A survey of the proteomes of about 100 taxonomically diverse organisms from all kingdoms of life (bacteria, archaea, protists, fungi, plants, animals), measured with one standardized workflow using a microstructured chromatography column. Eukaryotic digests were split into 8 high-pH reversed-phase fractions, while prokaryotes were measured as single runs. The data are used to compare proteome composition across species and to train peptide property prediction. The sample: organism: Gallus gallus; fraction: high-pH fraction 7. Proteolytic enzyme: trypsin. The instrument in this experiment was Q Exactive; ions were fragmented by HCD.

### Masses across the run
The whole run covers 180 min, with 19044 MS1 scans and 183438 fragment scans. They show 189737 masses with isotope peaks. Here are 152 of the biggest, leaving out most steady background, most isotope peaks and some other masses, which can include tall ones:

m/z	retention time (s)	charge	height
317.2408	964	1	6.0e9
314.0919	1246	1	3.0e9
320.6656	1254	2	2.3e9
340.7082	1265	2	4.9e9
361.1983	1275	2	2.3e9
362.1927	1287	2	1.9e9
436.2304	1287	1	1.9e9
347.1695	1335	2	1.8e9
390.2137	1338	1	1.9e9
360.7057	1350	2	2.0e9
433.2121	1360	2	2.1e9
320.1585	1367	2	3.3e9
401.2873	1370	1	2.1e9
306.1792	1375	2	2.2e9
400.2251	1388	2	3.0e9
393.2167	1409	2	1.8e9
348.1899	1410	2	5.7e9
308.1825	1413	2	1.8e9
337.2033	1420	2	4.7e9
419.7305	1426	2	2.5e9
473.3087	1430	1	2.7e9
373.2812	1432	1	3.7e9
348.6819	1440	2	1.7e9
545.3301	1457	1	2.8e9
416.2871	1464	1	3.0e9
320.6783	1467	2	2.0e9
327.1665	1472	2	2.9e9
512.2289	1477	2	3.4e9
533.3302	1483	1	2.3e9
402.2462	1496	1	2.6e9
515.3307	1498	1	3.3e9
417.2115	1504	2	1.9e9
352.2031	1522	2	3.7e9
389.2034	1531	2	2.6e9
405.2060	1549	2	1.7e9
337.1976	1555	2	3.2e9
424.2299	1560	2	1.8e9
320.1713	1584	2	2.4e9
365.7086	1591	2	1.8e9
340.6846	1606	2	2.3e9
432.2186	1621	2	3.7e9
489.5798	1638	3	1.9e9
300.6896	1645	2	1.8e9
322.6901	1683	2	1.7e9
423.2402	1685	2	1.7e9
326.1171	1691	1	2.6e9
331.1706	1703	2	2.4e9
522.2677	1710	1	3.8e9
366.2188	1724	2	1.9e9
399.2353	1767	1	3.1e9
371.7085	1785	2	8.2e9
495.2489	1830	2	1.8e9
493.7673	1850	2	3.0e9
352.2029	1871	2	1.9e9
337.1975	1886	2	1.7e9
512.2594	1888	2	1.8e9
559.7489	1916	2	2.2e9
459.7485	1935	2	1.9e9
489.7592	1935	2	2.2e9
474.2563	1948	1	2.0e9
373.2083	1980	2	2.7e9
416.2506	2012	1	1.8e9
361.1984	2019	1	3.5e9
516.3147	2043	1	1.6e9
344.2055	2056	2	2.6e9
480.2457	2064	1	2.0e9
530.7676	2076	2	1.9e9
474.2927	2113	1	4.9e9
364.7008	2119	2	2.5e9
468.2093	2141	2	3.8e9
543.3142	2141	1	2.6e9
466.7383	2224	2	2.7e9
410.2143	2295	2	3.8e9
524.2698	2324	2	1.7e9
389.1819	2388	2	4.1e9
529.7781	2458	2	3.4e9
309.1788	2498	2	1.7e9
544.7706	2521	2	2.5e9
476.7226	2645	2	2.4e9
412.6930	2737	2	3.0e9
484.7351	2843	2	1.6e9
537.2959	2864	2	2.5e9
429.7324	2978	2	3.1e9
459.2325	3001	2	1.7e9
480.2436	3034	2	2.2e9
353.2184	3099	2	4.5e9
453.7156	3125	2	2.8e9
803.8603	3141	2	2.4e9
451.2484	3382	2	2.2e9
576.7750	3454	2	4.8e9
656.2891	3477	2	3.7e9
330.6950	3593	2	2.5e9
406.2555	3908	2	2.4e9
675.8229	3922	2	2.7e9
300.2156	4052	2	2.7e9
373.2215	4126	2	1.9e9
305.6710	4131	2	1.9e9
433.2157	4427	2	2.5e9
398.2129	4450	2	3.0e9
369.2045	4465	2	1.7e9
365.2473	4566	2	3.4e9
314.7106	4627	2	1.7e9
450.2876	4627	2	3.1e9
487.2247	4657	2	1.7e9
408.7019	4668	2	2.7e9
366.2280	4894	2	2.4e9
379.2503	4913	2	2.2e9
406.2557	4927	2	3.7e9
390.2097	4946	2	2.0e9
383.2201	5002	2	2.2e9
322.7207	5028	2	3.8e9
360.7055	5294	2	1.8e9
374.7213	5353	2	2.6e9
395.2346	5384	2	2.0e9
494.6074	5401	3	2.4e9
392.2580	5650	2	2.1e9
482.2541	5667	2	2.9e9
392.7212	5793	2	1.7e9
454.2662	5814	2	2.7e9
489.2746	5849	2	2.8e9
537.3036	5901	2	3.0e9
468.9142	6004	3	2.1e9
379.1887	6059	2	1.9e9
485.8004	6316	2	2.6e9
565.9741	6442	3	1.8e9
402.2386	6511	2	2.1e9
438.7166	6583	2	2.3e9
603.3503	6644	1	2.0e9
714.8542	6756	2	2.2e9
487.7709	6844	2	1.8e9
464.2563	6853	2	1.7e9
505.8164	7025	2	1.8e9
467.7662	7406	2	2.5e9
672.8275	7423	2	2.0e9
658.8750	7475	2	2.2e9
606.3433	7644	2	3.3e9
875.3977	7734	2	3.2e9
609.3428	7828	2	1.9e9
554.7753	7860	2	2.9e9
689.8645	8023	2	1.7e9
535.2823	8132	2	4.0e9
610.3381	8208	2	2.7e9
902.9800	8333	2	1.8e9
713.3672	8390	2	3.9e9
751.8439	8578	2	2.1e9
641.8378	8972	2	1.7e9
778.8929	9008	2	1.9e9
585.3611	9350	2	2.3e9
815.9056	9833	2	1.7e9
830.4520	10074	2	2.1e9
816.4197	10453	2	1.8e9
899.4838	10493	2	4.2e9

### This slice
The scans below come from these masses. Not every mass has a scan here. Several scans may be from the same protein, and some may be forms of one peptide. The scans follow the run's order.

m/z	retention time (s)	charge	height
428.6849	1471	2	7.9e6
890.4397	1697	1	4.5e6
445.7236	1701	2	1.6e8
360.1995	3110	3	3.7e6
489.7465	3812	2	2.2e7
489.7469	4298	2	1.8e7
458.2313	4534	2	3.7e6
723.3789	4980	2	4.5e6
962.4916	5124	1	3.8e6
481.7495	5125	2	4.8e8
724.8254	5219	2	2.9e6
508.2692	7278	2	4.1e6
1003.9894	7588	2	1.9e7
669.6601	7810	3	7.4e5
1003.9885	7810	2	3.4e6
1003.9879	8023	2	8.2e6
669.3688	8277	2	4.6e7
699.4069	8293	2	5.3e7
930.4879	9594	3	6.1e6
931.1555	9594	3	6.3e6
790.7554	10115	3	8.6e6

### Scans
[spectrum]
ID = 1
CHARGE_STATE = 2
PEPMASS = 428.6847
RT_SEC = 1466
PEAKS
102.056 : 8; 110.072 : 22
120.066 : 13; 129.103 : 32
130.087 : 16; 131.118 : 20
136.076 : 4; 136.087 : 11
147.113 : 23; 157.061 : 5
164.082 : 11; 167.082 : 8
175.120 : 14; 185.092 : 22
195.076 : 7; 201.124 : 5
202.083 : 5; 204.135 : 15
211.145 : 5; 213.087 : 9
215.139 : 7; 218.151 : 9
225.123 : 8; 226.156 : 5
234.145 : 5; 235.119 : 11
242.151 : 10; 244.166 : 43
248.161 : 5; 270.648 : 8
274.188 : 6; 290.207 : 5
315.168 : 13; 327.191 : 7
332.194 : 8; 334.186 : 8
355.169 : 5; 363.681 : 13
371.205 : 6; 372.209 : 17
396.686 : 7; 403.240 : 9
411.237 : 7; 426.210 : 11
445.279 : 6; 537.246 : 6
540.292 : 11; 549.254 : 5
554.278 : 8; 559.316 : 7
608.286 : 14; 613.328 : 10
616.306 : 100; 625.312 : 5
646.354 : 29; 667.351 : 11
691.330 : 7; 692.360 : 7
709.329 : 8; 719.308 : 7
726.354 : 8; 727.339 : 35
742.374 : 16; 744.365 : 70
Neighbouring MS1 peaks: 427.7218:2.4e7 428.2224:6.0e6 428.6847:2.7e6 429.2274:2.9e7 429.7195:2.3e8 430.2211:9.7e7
Assignments: no assignments
Leading candidate: no confident match

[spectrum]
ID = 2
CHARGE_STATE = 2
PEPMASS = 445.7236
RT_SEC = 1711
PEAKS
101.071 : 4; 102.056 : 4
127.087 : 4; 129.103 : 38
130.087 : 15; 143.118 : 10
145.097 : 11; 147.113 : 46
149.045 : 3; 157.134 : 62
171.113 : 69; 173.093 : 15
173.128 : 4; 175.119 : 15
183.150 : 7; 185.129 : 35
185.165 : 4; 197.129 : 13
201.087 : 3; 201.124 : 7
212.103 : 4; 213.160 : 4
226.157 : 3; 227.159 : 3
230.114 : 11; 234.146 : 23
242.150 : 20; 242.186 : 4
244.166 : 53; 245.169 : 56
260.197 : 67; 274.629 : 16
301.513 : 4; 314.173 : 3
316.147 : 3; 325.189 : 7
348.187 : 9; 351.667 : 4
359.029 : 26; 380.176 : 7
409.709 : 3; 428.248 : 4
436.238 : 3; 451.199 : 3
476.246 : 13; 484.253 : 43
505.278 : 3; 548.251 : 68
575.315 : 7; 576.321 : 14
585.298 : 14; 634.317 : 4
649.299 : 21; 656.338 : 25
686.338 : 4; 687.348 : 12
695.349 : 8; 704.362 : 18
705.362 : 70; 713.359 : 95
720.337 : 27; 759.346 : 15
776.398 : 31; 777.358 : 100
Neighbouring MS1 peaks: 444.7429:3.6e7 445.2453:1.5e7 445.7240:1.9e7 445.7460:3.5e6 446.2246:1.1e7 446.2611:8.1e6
Assignments:
* 175.119 = y1 +R
* 451.199 = y3 +M[+15.9949]E
* 548.251 = y4 +P
* 274.629 = y4++
* 649.299 = y5 +T
* 720.337 = y6 +A
* 777.358 = y7 +G
* 171.113 = b2 +IG
* 242.150 = b3 +A
* 484.253 = y4-CH4SO
* 585.298 = y5-CH4SO
* 316.147 = y5-H2O++
* 656.338 = y6-CH4SO
* 351.667 = y6-H2O++
* 713.359 = y7-CH4SO
* 759.346 = y7-H2O
* 380.176 = y7-H2O++
* 325.189 = b4-H2O
* 143.118 = a2
* 212.103 = int. GAT-H2O
* 230.114 = int. GAT
* 102.056 = Imm-E
Leading candidate: IGATPM[+15.9949]ER [very strong]

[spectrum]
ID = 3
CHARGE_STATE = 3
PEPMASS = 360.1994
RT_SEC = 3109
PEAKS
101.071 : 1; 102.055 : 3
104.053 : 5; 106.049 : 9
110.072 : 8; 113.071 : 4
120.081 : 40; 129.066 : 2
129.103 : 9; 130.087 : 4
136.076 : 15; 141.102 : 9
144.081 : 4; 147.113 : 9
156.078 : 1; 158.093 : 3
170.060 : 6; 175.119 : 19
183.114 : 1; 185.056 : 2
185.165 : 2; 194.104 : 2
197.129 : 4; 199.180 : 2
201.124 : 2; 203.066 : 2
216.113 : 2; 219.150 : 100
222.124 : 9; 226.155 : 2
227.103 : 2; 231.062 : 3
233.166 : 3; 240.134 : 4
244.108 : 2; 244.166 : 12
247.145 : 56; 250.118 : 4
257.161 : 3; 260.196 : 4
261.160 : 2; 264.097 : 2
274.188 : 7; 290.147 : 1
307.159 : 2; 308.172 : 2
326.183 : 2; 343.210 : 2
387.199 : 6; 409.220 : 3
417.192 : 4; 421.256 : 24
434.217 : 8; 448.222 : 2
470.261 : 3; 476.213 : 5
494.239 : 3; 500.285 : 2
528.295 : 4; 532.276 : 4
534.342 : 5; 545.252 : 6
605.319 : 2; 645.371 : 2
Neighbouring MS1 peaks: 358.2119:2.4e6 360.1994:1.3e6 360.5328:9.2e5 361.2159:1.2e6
Assignments:
* 175.119 = y1 +R
* 274.188 = y2 +V
* 421.256 = y3 +F
* 534.342 = y4 +I
* 257.161 = b2 +K[+57.0215]A
* 417.192 = b3 +C[+57.0215]
* 545.252 = b4 +Q
* 158.093 = y1-NH3
* 645.371 = y5-NH3
* 240.134 = b2-NH3
* 101.071 = Imm-Q
* 120.081 = Imm-F
Leading candidate: K[+57.0215]AC[+57.0215]QIFVR [weak]

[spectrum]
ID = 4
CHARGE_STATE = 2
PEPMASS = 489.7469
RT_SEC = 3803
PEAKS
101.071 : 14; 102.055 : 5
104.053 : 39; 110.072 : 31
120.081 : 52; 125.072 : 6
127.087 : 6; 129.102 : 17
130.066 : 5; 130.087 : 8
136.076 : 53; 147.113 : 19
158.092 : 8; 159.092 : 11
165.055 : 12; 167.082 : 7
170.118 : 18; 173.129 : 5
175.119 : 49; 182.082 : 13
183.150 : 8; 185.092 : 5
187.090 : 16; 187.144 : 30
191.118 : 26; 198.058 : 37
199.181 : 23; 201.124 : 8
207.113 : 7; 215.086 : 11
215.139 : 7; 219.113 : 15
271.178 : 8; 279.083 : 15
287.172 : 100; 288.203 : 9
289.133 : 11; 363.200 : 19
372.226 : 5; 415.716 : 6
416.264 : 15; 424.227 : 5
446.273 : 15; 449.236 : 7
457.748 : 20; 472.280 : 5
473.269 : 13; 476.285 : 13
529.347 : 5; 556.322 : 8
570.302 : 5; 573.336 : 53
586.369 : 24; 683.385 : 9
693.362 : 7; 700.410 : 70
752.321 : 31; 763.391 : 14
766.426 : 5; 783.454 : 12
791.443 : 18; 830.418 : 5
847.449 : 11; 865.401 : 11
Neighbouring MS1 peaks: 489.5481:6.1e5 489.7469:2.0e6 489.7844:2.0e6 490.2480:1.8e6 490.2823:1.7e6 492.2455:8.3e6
Assignments:
* 175.119 = y1 +R
* 288.203 = y2 +L
* 416.264 = y3 +Q
* 529.347 = y4 +I
* 586.369 = y5 +G
* 700.410 = y6 +N
* 847.449 = y7 +M[+15.9949]
* 424.227 = y7++
* 279.083 = b2 +MM[+15.9949]
* 158.092 = y1-NH3
* 271.178 = y2-NH3
* 683.385 = y6-NH3
* 783.454 = y7-CH4SO
* 830.418 = y7-NH3
* 415.716 = y7-NH3++
* 215.086 = b2-CH4SO
* 457.748 = prec-CH4SO++
* 101.071 = Imm-Q
* 104.053 = Imm-M
Leading candidate: MM[+15.9949]NGIQLR [very strong]

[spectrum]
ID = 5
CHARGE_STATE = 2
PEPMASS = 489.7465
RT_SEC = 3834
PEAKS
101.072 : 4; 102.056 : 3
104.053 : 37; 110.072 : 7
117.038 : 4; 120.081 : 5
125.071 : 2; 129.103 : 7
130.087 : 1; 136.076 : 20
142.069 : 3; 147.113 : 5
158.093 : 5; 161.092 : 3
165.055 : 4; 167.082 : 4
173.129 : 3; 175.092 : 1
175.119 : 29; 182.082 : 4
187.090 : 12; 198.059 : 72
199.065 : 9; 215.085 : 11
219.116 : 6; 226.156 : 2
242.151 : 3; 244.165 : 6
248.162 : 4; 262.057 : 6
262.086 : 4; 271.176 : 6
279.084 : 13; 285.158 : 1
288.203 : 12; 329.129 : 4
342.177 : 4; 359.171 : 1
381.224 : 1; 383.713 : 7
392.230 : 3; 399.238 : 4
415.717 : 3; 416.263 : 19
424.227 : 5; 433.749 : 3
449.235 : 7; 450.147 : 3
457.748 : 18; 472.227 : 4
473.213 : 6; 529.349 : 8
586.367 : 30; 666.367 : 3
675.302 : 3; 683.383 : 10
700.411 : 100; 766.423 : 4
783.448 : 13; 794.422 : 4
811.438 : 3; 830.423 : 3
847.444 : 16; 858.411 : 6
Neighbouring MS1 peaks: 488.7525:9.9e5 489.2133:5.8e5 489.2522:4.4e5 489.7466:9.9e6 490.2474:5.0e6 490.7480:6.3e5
Same precursor as scan 4. Shared peaks include that scan's y1, y2, y3, y4, y5, y6, y7 and y7++.
Assignments:
* 175.119 = y1 +R
* 288.203 = y2 +L
* 416.263 = y3 +Q
* 529.349 = y4 +I
* 586.367 = y5 +G
* 700.411 = y6 +N
* 847.444 = y7 +M[+15.9949]
* 424.227 = y7++
* 279.084 = b2 +MM[+15.9949]
* 450.147 = b4 +NG
* 158.093 = y1-NH3
* 271.176 = y2-NH3
* 399.238 = y3-NH3
* 683.383 = y6-NH3
* 783.448 = y7-CH4SO
* 830.423 = y7-NH3
* 392.230 = y7-CH4SO++
* 415.717 = y7-NH3++
* 215.085 = b2-CH4SO
* 329.129 = b3-CH4SO
* 457.748 = prec-CH4SO++
* 242.151 = int. IQ
* 262.086 = int. M[+15.9949]N
* 285.158 = int. NGI
* 101.072 = Imm-Q
* 104.053 = Imm-M
Leading candidate: MM[+15.9949]NGIQLR [very strong]

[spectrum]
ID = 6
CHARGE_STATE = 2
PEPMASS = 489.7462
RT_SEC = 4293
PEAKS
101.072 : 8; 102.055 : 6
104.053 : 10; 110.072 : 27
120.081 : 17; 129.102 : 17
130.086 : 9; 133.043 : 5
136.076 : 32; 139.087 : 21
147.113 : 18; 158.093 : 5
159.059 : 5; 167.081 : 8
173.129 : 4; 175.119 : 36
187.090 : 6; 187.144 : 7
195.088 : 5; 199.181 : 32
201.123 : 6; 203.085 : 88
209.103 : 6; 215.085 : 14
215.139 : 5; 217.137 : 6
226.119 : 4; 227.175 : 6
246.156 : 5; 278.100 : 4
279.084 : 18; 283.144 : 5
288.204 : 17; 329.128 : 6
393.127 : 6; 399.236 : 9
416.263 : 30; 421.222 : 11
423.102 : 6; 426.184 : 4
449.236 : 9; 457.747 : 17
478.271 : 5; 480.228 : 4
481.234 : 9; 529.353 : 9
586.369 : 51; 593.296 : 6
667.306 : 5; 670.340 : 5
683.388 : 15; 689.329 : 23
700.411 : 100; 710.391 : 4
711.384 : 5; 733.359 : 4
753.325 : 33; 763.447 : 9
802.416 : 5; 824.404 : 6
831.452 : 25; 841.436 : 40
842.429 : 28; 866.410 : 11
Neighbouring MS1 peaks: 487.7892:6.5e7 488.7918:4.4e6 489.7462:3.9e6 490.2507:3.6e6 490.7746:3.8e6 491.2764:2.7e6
Same precursor as scan 5, but 8 min later. A modification may sit on another residue here, which would move the fragments between the two sites. Recurring here: scan 5's b2, y1, y2, y3, y4, y5 and y6.
Assignments:
* 175.119 = y1 +R
* 288.204 = y2 +L
* 416.263 = y3 +Q
* 529.353 = y4 +I
* 586.369 = y5 +G
* 700.411 = y6 +N
* 831.452 = y7 +M
* 279.084 = b2 +M[+15.9949]M
* 393.127 = b3 +N
* 158.093 = y1-NH3
* 399.236 = y3-NH3
* 683.388 = y6-NH3
* 215.085 = b2-CH4SO
* 329.128 = b3-CH4SO
* 457.747 = prec-CH4SO++
* 481.234 = prec-NH3++
* 101.072 = Imm-Q
* 104.053 = Imm-M
Leading candidate: M[+15.9949]MNGIQLR [strong]

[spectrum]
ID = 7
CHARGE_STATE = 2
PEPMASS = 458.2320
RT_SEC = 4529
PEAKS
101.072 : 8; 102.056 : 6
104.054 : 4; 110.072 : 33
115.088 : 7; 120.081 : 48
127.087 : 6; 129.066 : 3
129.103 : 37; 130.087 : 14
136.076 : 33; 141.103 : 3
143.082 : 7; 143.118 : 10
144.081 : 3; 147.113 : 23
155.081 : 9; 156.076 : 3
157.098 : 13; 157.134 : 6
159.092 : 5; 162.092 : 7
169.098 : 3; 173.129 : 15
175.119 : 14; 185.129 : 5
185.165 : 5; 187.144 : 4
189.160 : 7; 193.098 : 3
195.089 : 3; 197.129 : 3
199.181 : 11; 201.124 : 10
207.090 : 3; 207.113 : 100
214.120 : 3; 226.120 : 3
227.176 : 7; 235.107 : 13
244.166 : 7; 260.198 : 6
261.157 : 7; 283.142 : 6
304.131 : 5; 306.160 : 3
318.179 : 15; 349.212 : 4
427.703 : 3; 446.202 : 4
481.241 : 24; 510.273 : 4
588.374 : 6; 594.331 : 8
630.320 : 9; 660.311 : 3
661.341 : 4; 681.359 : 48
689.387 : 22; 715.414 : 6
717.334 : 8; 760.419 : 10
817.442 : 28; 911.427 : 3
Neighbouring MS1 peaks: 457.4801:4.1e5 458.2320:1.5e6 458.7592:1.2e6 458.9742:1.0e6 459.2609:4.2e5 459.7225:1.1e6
Assignments:
* 147.113 = y1 +K
* 261.157 = y2 +N
* 318.179 = y3 +G
* 481.241 = y4 +Y
* 594.331 = y5 +L
* 681.359 = y6 +S
* 235.107 = b2 +SF
* 129.103 = y1-H2O
* 130.087 = y1-NH3
* 304.131 = b3-H2O
* 207.113 = a2
* 173.129 = int. SL-CO
* 201.124 = int. SL
* 120.081 = Imm-F
* 136.076 = Imm-Y
Leading candidate: SFSLYGNK [very strong]

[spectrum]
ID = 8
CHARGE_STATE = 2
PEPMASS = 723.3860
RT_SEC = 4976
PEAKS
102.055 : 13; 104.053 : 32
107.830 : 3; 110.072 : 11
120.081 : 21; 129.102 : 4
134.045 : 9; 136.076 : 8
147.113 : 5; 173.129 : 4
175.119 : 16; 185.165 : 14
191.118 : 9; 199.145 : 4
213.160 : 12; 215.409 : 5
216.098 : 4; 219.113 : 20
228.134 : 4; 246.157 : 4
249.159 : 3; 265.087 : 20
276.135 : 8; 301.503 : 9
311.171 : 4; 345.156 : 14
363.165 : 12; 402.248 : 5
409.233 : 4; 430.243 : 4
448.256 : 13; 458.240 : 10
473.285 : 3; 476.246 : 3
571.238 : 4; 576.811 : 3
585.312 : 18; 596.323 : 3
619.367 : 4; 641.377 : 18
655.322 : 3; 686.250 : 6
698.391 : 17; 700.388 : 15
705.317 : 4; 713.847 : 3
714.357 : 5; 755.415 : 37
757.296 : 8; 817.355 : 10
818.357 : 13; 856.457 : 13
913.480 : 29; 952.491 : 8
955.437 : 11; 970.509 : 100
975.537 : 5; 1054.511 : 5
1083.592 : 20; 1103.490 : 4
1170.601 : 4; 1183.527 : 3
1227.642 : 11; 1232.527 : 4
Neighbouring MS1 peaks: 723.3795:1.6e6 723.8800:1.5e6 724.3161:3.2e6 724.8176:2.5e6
Assignments:
* 175.119 = y1 +R
* 246.157 = y2 +A
* 402.248 = y4 +GV
* 473.285 = y5 +A
* 641.377 = y7 +PA
* 698.391 = y8 +G
* 755.415 = y9 +G
* 856.457 = y10 +T
* 913.480 = y11 +G
* 970.509 = y12 +G
* 1083.592 = y13 +L
* 1227.642 = y15 +GS
* 219.113 = b2 +FA
* 276.135 = b3 +G
* 363.165 = b4 +S
* 476.246 = b5 +L
* 952.491 = y12-H2O
* 576.811 = y14-H2O++
* 345.156 = b4-H2O
* 458.240 = b5-H2O
* 191.118 = a2
* 448.256 = a5
* 216.098 = int. AGS
* 228.134 = int. LGG
* 120.081 = Imm-F
Leading candidate: FAGSLGGTGGPAAGVAR [strong]

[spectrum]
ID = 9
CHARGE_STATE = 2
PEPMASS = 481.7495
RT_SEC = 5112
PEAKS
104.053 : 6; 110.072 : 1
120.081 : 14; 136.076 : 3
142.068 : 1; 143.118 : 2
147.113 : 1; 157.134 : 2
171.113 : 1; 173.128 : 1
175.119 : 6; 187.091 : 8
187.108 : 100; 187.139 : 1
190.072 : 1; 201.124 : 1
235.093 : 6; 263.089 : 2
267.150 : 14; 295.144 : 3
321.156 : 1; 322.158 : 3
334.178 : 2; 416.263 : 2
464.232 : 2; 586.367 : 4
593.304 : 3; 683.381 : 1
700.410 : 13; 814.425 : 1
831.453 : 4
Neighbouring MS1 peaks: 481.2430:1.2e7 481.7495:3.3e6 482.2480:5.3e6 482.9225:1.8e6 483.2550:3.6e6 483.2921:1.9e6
Against scan 6, the neutral mass is about 15.99 Da lighter. Recurring here: scan 6's y1, y3, y5, y6 and y7. Moved by the same mass: scan 6's b2 to 263.089.
Assignments:
* 175.119 = y1 +R
* 416.263 = y3 +QL
* 586.367 = y5 +GI
* 700.410 = y6 +N
* 831.453 = y7 +M
* 263.089 = b2 +MM
* 683.381 = y6-NH3
* 814.425 = y7-NH3
* 235.093 = a2
* 104.053 = Imm-M
Leading candidate: MMNGIQLR [very strong]

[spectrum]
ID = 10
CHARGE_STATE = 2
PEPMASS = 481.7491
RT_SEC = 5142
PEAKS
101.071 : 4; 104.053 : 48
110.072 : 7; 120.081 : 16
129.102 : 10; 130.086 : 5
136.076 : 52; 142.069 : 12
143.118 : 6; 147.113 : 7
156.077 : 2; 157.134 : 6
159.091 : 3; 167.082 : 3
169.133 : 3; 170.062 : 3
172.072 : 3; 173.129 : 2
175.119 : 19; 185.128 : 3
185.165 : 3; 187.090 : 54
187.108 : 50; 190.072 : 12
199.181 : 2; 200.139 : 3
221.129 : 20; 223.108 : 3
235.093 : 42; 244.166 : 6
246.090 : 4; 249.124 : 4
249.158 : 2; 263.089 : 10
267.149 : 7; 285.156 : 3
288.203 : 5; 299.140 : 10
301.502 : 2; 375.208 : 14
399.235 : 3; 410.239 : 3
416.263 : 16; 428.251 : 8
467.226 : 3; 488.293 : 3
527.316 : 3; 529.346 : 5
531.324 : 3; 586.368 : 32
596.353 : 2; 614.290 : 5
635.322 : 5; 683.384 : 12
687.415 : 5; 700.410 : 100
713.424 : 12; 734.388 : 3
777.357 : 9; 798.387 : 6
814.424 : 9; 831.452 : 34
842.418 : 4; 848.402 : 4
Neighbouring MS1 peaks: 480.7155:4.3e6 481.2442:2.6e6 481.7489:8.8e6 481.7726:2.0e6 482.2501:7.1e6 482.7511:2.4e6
Same precursor as scan 9. Recurring here: that scan's b2, y1, y3, y5, y6 and y7.
Assignments:
* 175.119 = y1 +R
* 288.203 = y2 +L
* 416.263 = y3 +Q
* 529.346 = y4 +I
* 586.368 = y5 +G
* 700.410 = y6 +N
* 831.452 = y7 +M
* 263.089 = b2 +MM
* 399.235 = y3-NH3
* 683.384 = y6-NH3
* 814.424 = y7-NH3
* 235.093 = a2
* 172.072 = int. NG
* 246.090 = int. MN
* 285.156 = int. NGI
* 101.071 = Imm-Q
* 104.053 = Imm-M
Leading candidate: MMNGIQLR [very strong]

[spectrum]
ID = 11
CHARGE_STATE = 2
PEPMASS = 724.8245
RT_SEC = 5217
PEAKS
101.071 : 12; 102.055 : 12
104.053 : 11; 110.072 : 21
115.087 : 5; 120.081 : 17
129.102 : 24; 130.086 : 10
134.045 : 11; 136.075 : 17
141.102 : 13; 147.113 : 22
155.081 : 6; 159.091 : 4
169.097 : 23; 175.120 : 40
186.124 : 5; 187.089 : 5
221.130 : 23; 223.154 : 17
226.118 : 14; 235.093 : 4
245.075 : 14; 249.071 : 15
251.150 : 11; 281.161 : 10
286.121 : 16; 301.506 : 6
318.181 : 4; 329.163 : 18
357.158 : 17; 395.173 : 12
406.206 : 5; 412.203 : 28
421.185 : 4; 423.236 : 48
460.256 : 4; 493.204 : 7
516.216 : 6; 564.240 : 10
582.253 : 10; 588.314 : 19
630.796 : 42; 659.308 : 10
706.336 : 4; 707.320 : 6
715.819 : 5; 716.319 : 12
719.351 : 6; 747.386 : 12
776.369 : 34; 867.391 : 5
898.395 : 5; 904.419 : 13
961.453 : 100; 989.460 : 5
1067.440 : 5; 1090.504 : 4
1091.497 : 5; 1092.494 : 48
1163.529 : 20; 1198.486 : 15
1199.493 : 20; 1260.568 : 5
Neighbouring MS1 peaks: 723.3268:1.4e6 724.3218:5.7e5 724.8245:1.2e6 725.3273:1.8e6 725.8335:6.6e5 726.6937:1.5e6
Assignments:
* 175.120 = y1 +R
* 460.256 = y4 +GID
* 588.314 = y6 +GA
* 719.351 = y7 +M
* 776.369 = y8 +G
* 904.419 = y9 +Q
* 961.453 = y10 +G
* 1092.494 = y11 +M
* 1163.529 = y12 +A
* 1260.568 = y13 +P
* 630.796 = y13++
* 659.308 = y14++ +G
* 286.121 = b3 +MGP
* 357.158 = b4 +A
* 329.163 = a4
* 715.819 = prec-H2O++
* 716.319 = prec-NH3++
* 141.102 = int. PA-CO
* 155.081 = int. GP
* 169.097 = int. PA
* 226.118 = int. GPA
* 101.071 = Imm-Q
* 104.053 = Imm-M
Leading candidate: MGPAMGQGMGAGIDR [very strong]

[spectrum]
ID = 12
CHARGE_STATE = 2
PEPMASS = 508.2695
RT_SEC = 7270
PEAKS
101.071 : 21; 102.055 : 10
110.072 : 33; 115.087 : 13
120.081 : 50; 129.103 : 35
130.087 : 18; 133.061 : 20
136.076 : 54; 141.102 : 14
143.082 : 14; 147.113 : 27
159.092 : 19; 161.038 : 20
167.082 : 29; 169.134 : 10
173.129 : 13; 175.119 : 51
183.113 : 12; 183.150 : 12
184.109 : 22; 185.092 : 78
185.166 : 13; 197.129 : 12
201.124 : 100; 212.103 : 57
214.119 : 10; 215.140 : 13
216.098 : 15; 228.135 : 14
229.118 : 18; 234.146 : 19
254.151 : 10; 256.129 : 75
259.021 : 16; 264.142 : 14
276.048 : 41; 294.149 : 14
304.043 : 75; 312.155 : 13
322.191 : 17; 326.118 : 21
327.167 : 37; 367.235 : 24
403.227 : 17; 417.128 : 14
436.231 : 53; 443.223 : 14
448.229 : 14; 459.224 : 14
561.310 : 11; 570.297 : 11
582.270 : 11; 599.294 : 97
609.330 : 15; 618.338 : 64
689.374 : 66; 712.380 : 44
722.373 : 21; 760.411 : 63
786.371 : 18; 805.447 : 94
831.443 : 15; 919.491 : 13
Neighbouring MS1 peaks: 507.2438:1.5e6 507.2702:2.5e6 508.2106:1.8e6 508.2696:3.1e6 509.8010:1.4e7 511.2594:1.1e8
Assignments:
* 175.119 = y1 +R
* 448.229 = y3 +SW
* 561.310 = y4 +L
* 618.338 = y5 +G
* 689.374 = y6 +A
* 760.411 = y7 +A
* 831.443 = y8 +A
* 185.092 = b2 +[+42.0106]-AA
* 256.129 = b3 +A
* 327.167 = b4 +A
* 167.082 = b2-H2O
* 228.135 = a3
* 214.119 = int. AAA
* 159.092 = Imm-W
Leading candidate: [+42.0106]-AAAAAGLSWR [very strong]

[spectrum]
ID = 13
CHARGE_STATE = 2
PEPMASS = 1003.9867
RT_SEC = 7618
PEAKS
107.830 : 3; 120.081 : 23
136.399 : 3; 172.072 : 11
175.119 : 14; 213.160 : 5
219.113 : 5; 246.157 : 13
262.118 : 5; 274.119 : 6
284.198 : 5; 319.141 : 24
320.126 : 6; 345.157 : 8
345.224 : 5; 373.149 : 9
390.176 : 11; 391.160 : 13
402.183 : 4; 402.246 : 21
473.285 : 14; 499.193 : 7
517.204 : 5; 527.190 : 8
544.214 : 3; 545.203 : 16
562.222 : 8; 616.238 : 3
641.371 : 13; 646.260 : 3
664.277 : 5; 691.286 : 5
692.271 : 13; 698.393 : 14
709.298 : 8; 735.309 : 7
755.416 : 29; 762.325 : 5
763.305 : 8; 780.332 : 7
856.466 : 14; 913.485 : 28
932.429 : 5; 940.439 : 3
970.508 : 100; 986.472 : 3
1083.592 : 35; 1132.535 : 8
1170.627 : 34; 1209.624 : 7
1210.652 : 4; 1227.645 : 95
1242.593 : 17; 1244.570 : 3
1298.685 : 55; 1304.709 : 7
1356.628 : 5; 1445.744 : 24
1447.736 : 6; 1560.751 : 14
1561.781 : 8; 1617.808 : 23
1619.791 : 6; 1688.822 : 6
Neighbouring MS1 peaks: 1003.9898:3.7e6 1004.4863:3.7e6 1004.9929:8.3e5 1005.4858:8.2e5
Against scan 8, the neutral mass is about 561.20 Da heavier. Recurring here: that scan's y7, y8, y9, y10, y11, y12, y13 and y15. Moved by the same mass: that scan's b2 to 780.332 (b8 here).
Assignments:
* 175.119 = y1 +R
* 246.157 = y2 +A
* 345.224 = y3 +V
* 402.246 = y4 +G
* 473.285 = y5 +A
* 641.371 = y7 +PA
* 698.393 = y8 +G
* 755.416 = y9 +G
* 856.466 = y10 +T
* 913.485 = y11 +G
* 970.508 = y12 +G
* 1083.592 = y13 +L
* 1170.627 = y14 +S
* 1227.645 = y15 +G
* 1298.685 = y16 +A
* 1445.744 = y17 +F
* 1560.751 = y18 +N[+0.9840]
* 1617.808 = y19 +G
* 1688.822 = y20 +A
* 172.072 = b2 +GN
* 319.141 = b3 +F
* 390.176 = b4 +A
* 562.222 = b6 +GN[+0.9840]
* 709.298 = b7 +F
* 780.332 = b8 +A
* 1209.624 = y15-H2O
* 373.149 = b4-NH3
* 544.214 = b6-H2O
* 545.203 = b6-NH3
* 691.286 = b7-H2O
* 692.271 = b7-NH3
* 762.325 = b8-H2O
* 763.305 = b8-NH3
* 219.113 = int. FA
* 262.118 = int. NF
* 320.126 = int. GN[+0.9840]F
* 391.160 = int. FAGN[+0.9840]
* 120.081 = Imm-F
Leading candidate: GNFAGN[+0.9840]FAGSLGGTGGPAAGVAR [strong]

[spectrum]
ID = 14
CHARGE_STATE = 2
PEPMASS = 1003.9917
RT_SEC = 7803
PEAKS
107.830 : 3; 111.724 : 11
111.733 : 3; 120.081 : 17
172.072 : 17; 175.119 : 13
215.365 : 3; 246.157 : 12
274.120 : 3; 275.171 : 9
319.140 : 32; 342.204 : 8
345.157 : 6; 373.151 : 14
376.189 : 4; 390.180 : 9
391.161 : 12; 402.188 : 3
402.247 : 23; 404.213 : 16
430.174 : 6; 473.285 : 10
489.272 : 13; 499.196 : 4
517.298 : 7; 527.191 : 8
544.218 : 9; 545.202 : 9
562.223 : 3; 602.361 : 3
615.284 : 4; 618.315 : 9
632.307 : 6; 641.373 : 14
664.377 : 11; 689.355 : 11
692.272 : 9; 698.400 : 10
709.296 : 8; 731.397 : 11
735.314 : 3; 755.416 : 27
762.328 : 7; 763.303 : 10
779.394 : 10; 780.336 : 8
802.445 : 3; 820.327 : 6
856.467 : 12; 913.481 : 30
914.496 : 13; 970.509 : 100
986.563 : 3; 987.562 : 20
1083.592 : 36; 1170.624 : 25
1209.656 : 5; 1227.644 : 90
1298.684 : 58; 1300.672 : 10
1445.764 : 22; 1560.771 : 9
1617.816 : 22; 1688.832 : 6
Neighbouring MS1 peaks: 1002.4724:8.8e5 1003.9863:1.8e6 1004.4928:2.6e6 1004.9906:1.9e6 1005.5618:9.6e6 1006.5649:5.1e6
Same precursor as scan 13, but 3 min later. Recurring here: scan 13's y13, y14, y15, y16, y17, y18, y19 and y20.
Assignments:
* 175.119 = y1 +R
* 246.157 = y2 +A
* 402.247 = y4 +GV
* 473.285 = y5 +A
* 641.373 = y7 +PA
* 698.400 = y8 +G
* 755.416 = y9 +G
* 856.467 = y10 +T
* 913.481 = y11 +G
* 970.509 = y12 +G
* 1083.592 = y13 +L
* 1170.624 = y14 +S
* 1227.644 = y15 +G
* 1298.684 = y16 +A
* 1445.764 = y17 +F
* 1560.771 = y18 +N[+0.9840]
* 1617.816 = y19 +G
* 1688.832 = y20 +A
* 172.072 = b2 +GN
* 319.140 = b3 +F
* 390.180 = b4 +A
* 562.223 = b6 +GN[+0.9840]
* 709.296 = b7 +F
* 780.336 = b8 +A
* 373.151 = b4-NH3
* 430.174 = b5-NH3
* 544.218 = b6-H2O
* 545.202 = b6-NH3
* 692.272 = b7-NH3
* 762.328 = b8-H2O
* 763.303 = b8-NH3
* 820.327 = b9-NH3
* 391.161 = int. FAGN[+0.9840]
* 120.081 = Imm-F
Leading candidate: GNFAGN[+0.9840]FAGSLGGTGGPAAGVAR [strong]

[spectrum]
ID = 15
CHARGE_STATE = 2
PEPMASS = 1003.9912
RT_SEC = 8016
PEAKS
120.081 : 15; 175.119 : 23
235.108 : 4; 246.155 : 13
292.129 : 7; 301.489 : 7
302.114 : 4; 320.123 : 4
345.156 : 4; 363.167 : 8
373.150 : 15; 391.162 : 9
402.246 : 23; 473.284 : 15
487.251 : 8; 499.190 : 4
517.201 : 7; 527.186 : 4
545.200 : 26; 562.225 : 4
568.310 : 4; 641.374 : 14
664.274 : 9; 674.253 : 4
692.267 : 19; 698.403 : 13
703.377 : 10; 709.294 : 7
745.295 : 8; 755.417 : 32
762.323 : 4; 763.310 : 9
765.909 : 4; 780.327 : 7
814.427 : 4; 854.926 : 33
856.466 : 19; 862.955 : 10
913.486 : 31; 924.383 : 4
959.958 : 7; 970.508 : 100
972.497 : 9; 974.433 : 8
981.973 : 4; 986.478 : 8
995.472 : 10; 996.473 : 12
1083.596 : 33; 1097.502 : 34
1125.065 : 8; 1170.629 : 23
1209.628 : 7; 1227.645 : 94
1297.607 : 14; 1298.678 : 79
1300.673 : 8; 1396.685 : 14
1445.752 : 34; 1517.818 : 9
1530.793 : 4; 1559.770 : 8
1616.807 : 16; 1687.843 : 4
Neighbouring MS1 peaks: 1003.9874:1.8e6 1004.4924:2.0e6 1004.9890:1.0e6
The same precursor as scan 14, but 4 min later. A modification may sit on another residue here, which would move the fragments between the two sites. Shared peaks include that scan's y10, y11, y12, y13, y14, y15, y16 and y17.
Assignments:
* 175.119 = y1 +R
* 246.155 = y2 +A
* 402.246 = y4 +GV
* 473.284 = y5 +A
* 641.374 = y7 +PA
* 698.403 = y8 +G
* 755.417 = y9 +G
* 856.466 = y10 +T
* 913.486 = y11 +G
* 970.508 = y12 +G
* 1083.596 = y13 +L
* 1170.629 = y14 +S
* 1227.645 = y15 +G
* 1298.678 = y16 +A
* 1445.752 = y17 +F
* 1616.807 = y19 +GN
* 1687.843 = y20 +A
* 320.123 = b3 +GN[+0.9840]F
* 391.162 = b4 +A
* 562.225 = b6 +GN
* 709.294 = b7 +F
* 780.327 = b8 +A
* 924.383 = b10 +GS
* 1209.628 = y15-H2O
* 302.114 = b3-H2O
* 373.150 = b4-H2O
* 545.200 = b6-NH3
* 692.267 = b7-NH3
* 762.323 = b8-H2O
* 763.310 = b8-NH3
* 292.129 = a3
* 363.167 = a4
* 995.472 = prec-NH3++
* 120.081 = Imm-F
Leading candidate: GN[+0.9840]FAGNFAGSLGGTGGPAAGVAR [strong]

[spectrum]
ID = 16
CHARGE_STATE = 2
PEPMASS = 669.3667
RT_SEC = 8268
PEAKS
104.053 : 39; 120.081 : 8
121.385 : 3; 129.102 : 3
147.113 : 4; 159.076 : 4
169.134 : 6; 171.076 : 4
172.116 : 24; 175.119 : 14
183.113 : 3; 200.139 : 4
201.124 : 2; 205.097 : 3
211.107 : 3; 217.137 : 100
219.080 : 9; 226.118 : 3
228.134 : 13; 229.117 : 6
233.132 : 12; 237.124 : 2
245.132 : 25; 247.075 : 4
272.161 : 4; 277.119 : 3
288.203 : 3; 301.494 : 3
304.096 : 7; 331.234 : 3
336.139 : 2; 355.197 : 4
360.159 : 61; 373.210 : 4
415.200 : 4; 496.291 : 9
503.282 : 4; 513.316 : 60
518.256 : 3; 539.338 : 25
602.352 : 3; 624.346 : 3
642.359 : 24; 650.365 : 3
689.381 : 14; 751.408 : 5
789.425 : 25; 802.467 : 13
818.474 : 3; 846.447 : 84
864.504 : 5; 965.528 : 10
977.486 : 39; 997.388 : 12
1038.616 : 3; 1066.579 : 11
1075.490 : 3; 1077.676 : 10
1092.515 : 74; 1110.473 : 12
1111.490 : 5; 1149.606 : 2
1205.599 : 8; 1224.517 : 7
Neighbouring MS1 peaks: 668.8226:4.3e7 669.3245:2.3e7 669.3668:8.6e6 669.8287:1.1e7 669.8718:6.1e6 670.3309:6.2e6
Assignments:
* 147.113 = y1 +K
* 331.234 = y3 +LA
* 503.282 = y5 +GD
* 602.352 = y6 +V
* 689.381 = y7 +S
* 802.467 = y8 +I
* 965.528 = y9 +Y
* 1066.579 = y10 +T
* 159.076 = b2 +TG
* 272.161 = b3 +L
* 373.210 = b4 +T
* 129.102 = y1-H2O
* 200.139 = y2-H2O
* 201.124 = y2-NH3
* 355.197 = b4-H2O
* 518.256 = b5-H2O
Leading candidate: TGLTYISVGDLAK [strong]

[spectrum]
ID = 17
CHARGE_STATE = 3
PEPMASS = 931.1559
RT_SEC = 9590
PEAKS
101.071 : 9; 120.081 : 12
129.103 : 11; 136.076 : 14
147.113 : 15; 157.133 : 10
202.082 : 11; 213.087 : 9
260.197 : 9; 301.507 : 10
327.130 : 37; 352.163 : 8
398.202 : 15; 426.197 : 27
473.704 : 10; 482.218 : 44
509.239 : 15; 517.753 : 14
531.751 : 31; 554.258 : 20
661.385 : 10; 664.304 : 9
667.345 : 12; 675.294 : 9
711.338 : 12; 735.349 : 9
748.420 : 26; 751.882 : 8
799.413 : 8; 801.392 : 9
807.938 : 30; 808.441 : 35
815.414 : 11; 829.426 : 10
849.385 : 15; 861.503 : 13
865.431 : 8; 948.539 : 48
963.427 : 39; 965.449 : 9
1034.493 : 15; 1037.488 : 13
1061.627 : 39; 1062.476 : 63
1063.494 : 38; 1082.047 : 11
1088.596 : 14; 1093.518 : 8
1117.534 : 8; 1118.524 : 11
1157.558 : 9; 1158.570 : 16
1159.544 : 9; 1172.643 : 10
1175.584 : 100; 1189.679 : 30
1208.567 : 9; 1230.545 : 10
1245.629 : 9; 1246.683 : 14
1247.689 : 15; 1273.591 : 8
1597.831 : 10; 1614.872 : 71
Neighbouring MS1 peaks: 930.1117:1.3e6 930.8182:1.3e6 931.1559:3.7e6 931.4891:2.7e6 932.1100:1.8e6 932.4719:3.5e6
Assignments:
* 147.113 = y1 +K
* 260.197 = y2 +L
* 661.385 = y6
* 748.420 = y7 +S
* 861.503 = y8 +L
* 948.539 = y9 +S
* 1061.627 = y10 +L
* 1189.679 = y11 +Q
* 1614.872 = y15
* 807.938 = y15++
* 352.163 = b3 +VDH
* 664.304 = b6 +PSQ
* 735.349 = b7 +A
* 849.385 = b8 +N
* 963.427 = b9 +N
* 482.218 = b9++
* 531.751 = b10++ +V
* 1175.584 = b11 +I
* 129.103 = y1-H2O
* 1172.643 = y11-NH3
* 1597.831 = y15-NH3
* 473.704 = b9-NH3++
* 202.082 = int. SN
* 213.087 = int. PD
* 327.130 = int. PDN
* 426.197 = int. PDNV
* 554.258 = int. PDNVQ
* 667.345 = int. PDNVQL
* 101.071 = Imm-Q
* 808.441 = y15++ iso1
Leading candidate: VDHPSQANNVIPDNVQLSLSSNSLLK picked at isotope +2 [very strong]

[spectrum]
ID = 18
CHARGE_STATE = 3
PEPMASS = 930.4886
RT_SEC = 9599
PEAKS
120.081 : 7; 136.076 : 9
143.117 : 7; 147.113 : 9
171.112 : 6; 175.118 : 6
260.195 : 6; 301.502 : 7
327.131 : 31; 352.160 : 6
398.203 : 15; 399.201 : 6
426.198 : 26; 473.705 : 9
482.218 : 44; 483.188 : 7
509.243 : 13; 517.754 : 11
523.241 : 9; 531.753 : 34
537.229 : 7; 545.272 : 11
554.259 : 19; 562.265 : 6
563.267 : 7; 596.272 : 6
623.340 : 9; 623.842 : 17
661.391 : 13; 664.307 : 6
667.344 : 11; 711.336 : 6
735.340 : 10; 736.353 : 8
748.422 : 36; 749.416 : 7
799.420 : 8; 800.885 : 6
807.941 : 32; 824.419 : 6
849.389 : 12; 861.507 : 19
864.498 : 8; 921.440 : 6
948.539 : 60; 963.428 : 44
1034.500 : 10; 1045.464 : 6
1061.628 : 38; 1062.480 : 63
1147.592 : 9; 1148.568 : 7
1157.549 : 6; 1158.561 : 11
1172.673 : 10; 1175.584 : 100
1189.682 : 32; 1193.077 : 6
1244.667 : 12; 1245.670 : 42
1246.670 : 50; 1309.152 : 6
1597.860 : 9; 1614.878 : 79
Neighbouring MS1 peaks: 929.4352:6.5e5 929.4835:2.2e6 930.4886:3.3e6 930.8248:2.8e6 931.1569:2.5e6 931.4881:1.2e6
Assignments:
* 147.113 = y1 +K
* 260.195 = y2 +L
* 661.391 = y6
* 748.422 = y7 +S
* 861.507 = y8 +L
* 948.539 = y9 +S
* 1061.628 = y10 +L
* 1189.682 = y11 +Q
* 1614.878 = y15
* 807.941 = y15++
* 352.160 = b3 +VDH
* 664.307 = b6 +PSQ
* 735.340 = b7 +A
* 849.389 = b8 +N
* 963.428 = b9 +N
* 482.218 = b9++
* 531.753 = b10++ +V
* 1175.584 = b11 +I
* 800.885 = b15++
* 1597.860 = y15-NH3
* 799.420 = y15-NH3++
* 473.705 = b9-NH3++
* 1045.464 = b10-NH3
* 523.241 = b10-NH3++
* 1158.561 = b11-NH3
* 1147.592 = a11
* 327.131 = int. PDN
* 399.201 = int. ANNV
* 426.198 = int. PDNV
* 554.259 = int. PDNVQ
* 667.344 = int. PDNVQL
Leading candidate: VDHPSQANNVIPDNVQLSLSSNSLLK [very strong]

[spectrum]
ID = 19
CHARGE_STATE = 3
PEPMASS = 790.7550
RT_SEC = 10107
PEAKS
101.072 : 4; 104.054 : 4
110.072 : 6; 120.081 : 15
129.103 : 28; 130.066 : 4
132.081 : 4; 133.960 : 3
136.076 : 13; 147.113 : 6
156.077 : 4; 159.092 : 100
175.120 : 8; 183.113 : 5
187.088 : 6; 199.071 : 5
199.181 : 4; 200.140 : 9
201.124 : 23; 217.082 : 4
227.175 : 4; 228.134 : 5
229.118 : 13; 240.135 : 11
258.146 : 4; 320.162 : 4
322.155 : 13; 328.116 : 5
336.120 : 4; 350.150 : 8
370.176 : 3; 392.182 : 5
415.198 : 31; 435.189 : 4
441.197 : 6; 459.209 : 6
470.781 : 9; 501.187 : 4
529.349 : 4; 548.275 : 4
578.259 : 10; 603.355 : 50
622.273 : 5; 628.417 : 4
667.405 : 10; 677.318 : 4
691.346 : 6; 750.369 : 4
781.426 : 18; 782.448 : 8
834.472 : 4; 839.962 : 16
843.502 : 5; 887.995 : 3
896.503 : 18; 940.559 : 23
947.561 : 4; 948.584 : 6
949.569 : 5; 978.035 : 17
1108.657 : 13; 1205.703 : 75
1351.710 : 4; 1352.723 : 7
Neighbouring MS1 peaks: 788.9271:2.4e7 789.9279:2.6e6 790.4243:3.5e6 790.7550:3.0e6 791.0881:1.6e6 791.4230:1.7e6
Assignments:
* 175.120 = y1 +R
* 529.349 = y4 +QLI
* 628.417 = y5 +V
* 843.502 = y7 +SQ
* 940.559 = y8 +P
* 470.781 = y8++
* 1108.657 = y10 +PA
* 1205.703 = y11 +P
* 603.355 = y11++
* 667.405 = y12++ +K
* 782.448 = y14++ +TE
* 839.962 = y15++ +D
* 896.503 = y16++ +L
* 978.035 = y17++ +Y
* 229.118 = b2 +DL
* 415.198 = b3 +W
* 578.259 = b4 +Y
* 691.346 = b5 +L
* 887.995 = y16-NH3++
* 201.124 = a2
* 199.071 = int. DT-H2O
* 199.181 = int. LI-CO
* 200.140 = int. QV-CO
* 217.082 = int. DT
* 227.175 = int. LI
* 228.134 = int. QV
* 240.135 = int. EK-H2O
* 258.146 = int. EK
* 322.155 = int. WY-CO
* 350.150 = int. WY
* 392.182 = int. YLD
* 459.209 = int. LDTE
* 101.072 = Imm-Q
* 136.076 = Imm-Y
* 159.092 = Imm-W
Leading candidate: DLWYLDTEKPPAPSQVQLIR picked at isotope +1 [very strong]

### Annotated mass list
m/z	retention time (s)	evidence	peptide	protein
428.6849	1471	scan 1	no label	-
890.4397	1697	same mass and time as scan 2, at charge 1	IGATPM[+15.9949]ER	HNRNPM
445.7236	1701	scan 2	IGATPM[+15.9949]ER	HNRNPM
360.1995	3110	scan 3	K[+57.0215]AC[+57.0215]QIFVR (uncertain)	HNRNPM, if the peptide is right
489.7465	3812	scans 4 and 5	MM[+15.9949]NGIQLR	HNRNPM
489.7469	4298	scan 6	M[+15.9949]MNGIQLR	HNRNPM
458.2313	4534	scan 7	SFSLYGNK	HCFC2
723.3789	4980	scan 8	FAGSLGGTGGPAAGVAR	HNRNPM
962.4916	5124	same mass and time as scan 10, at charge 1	MMNGIQLR	HNRNPM
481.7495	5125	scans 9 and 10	MMNGIQLR	HNRNPM
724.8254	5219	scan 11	MGPAMGQGMGAGIDR	HNRNPM
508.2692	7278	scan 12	[+42.0106]-AAAAAGLSWR	HCFC2
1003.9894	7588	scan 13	GNFAGN[+0.9840]FAGSLGGTGGPAAGVAR	HNRNPM
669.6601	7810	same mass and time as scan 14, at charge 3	GNFAGN[+0.9840]FAGSLGGTGGPAAGVAR	HNRNPM
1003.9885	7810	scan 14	GNFAGN[+0.9840]FAGSLGGTGGPAAGVAR	HNRNPM
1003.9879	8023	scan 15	GN[+0.9840]FAGNFAGSLGGTGGPAAGVAR	HNRNPM
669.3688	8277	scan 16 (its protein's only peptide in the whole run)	TGLTYISVGDLAK	AK6 (rests on one peptide)
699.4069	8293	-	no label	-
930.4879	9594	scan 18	VDHPSQANNVIPDNVQLSLSSNSLLK	HCFC2
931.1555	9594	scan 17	VDHPSQANNVIPDNVQLSLSSNSLLK picked at isotope +2	HCFC2
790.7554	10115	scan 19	DLWYLDTEKPPAPSQVQLIR picked at isotope +1	HCFC2

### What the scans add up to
- Scans 2, 4, 5, 6, 8, 9, 10, 11, 13, 14 and 15: 5 peptides of Heterogeneous nuclear ribonucleoprotein M (HNRNPM, A0A8V1AIA0). These scans cover residues 604-611, 638-652, 670-692 and 753-760 of its 772 residues. Scan 3 may belong here too.
- Scans 7, 12, 17, 18 and 19: 4 peptides of Host cell factor 1 (HCFC2, A0A8V0YF01). These scans cover residues 2-11, 132-139, 348-367 and 438-463 of its 807 residues.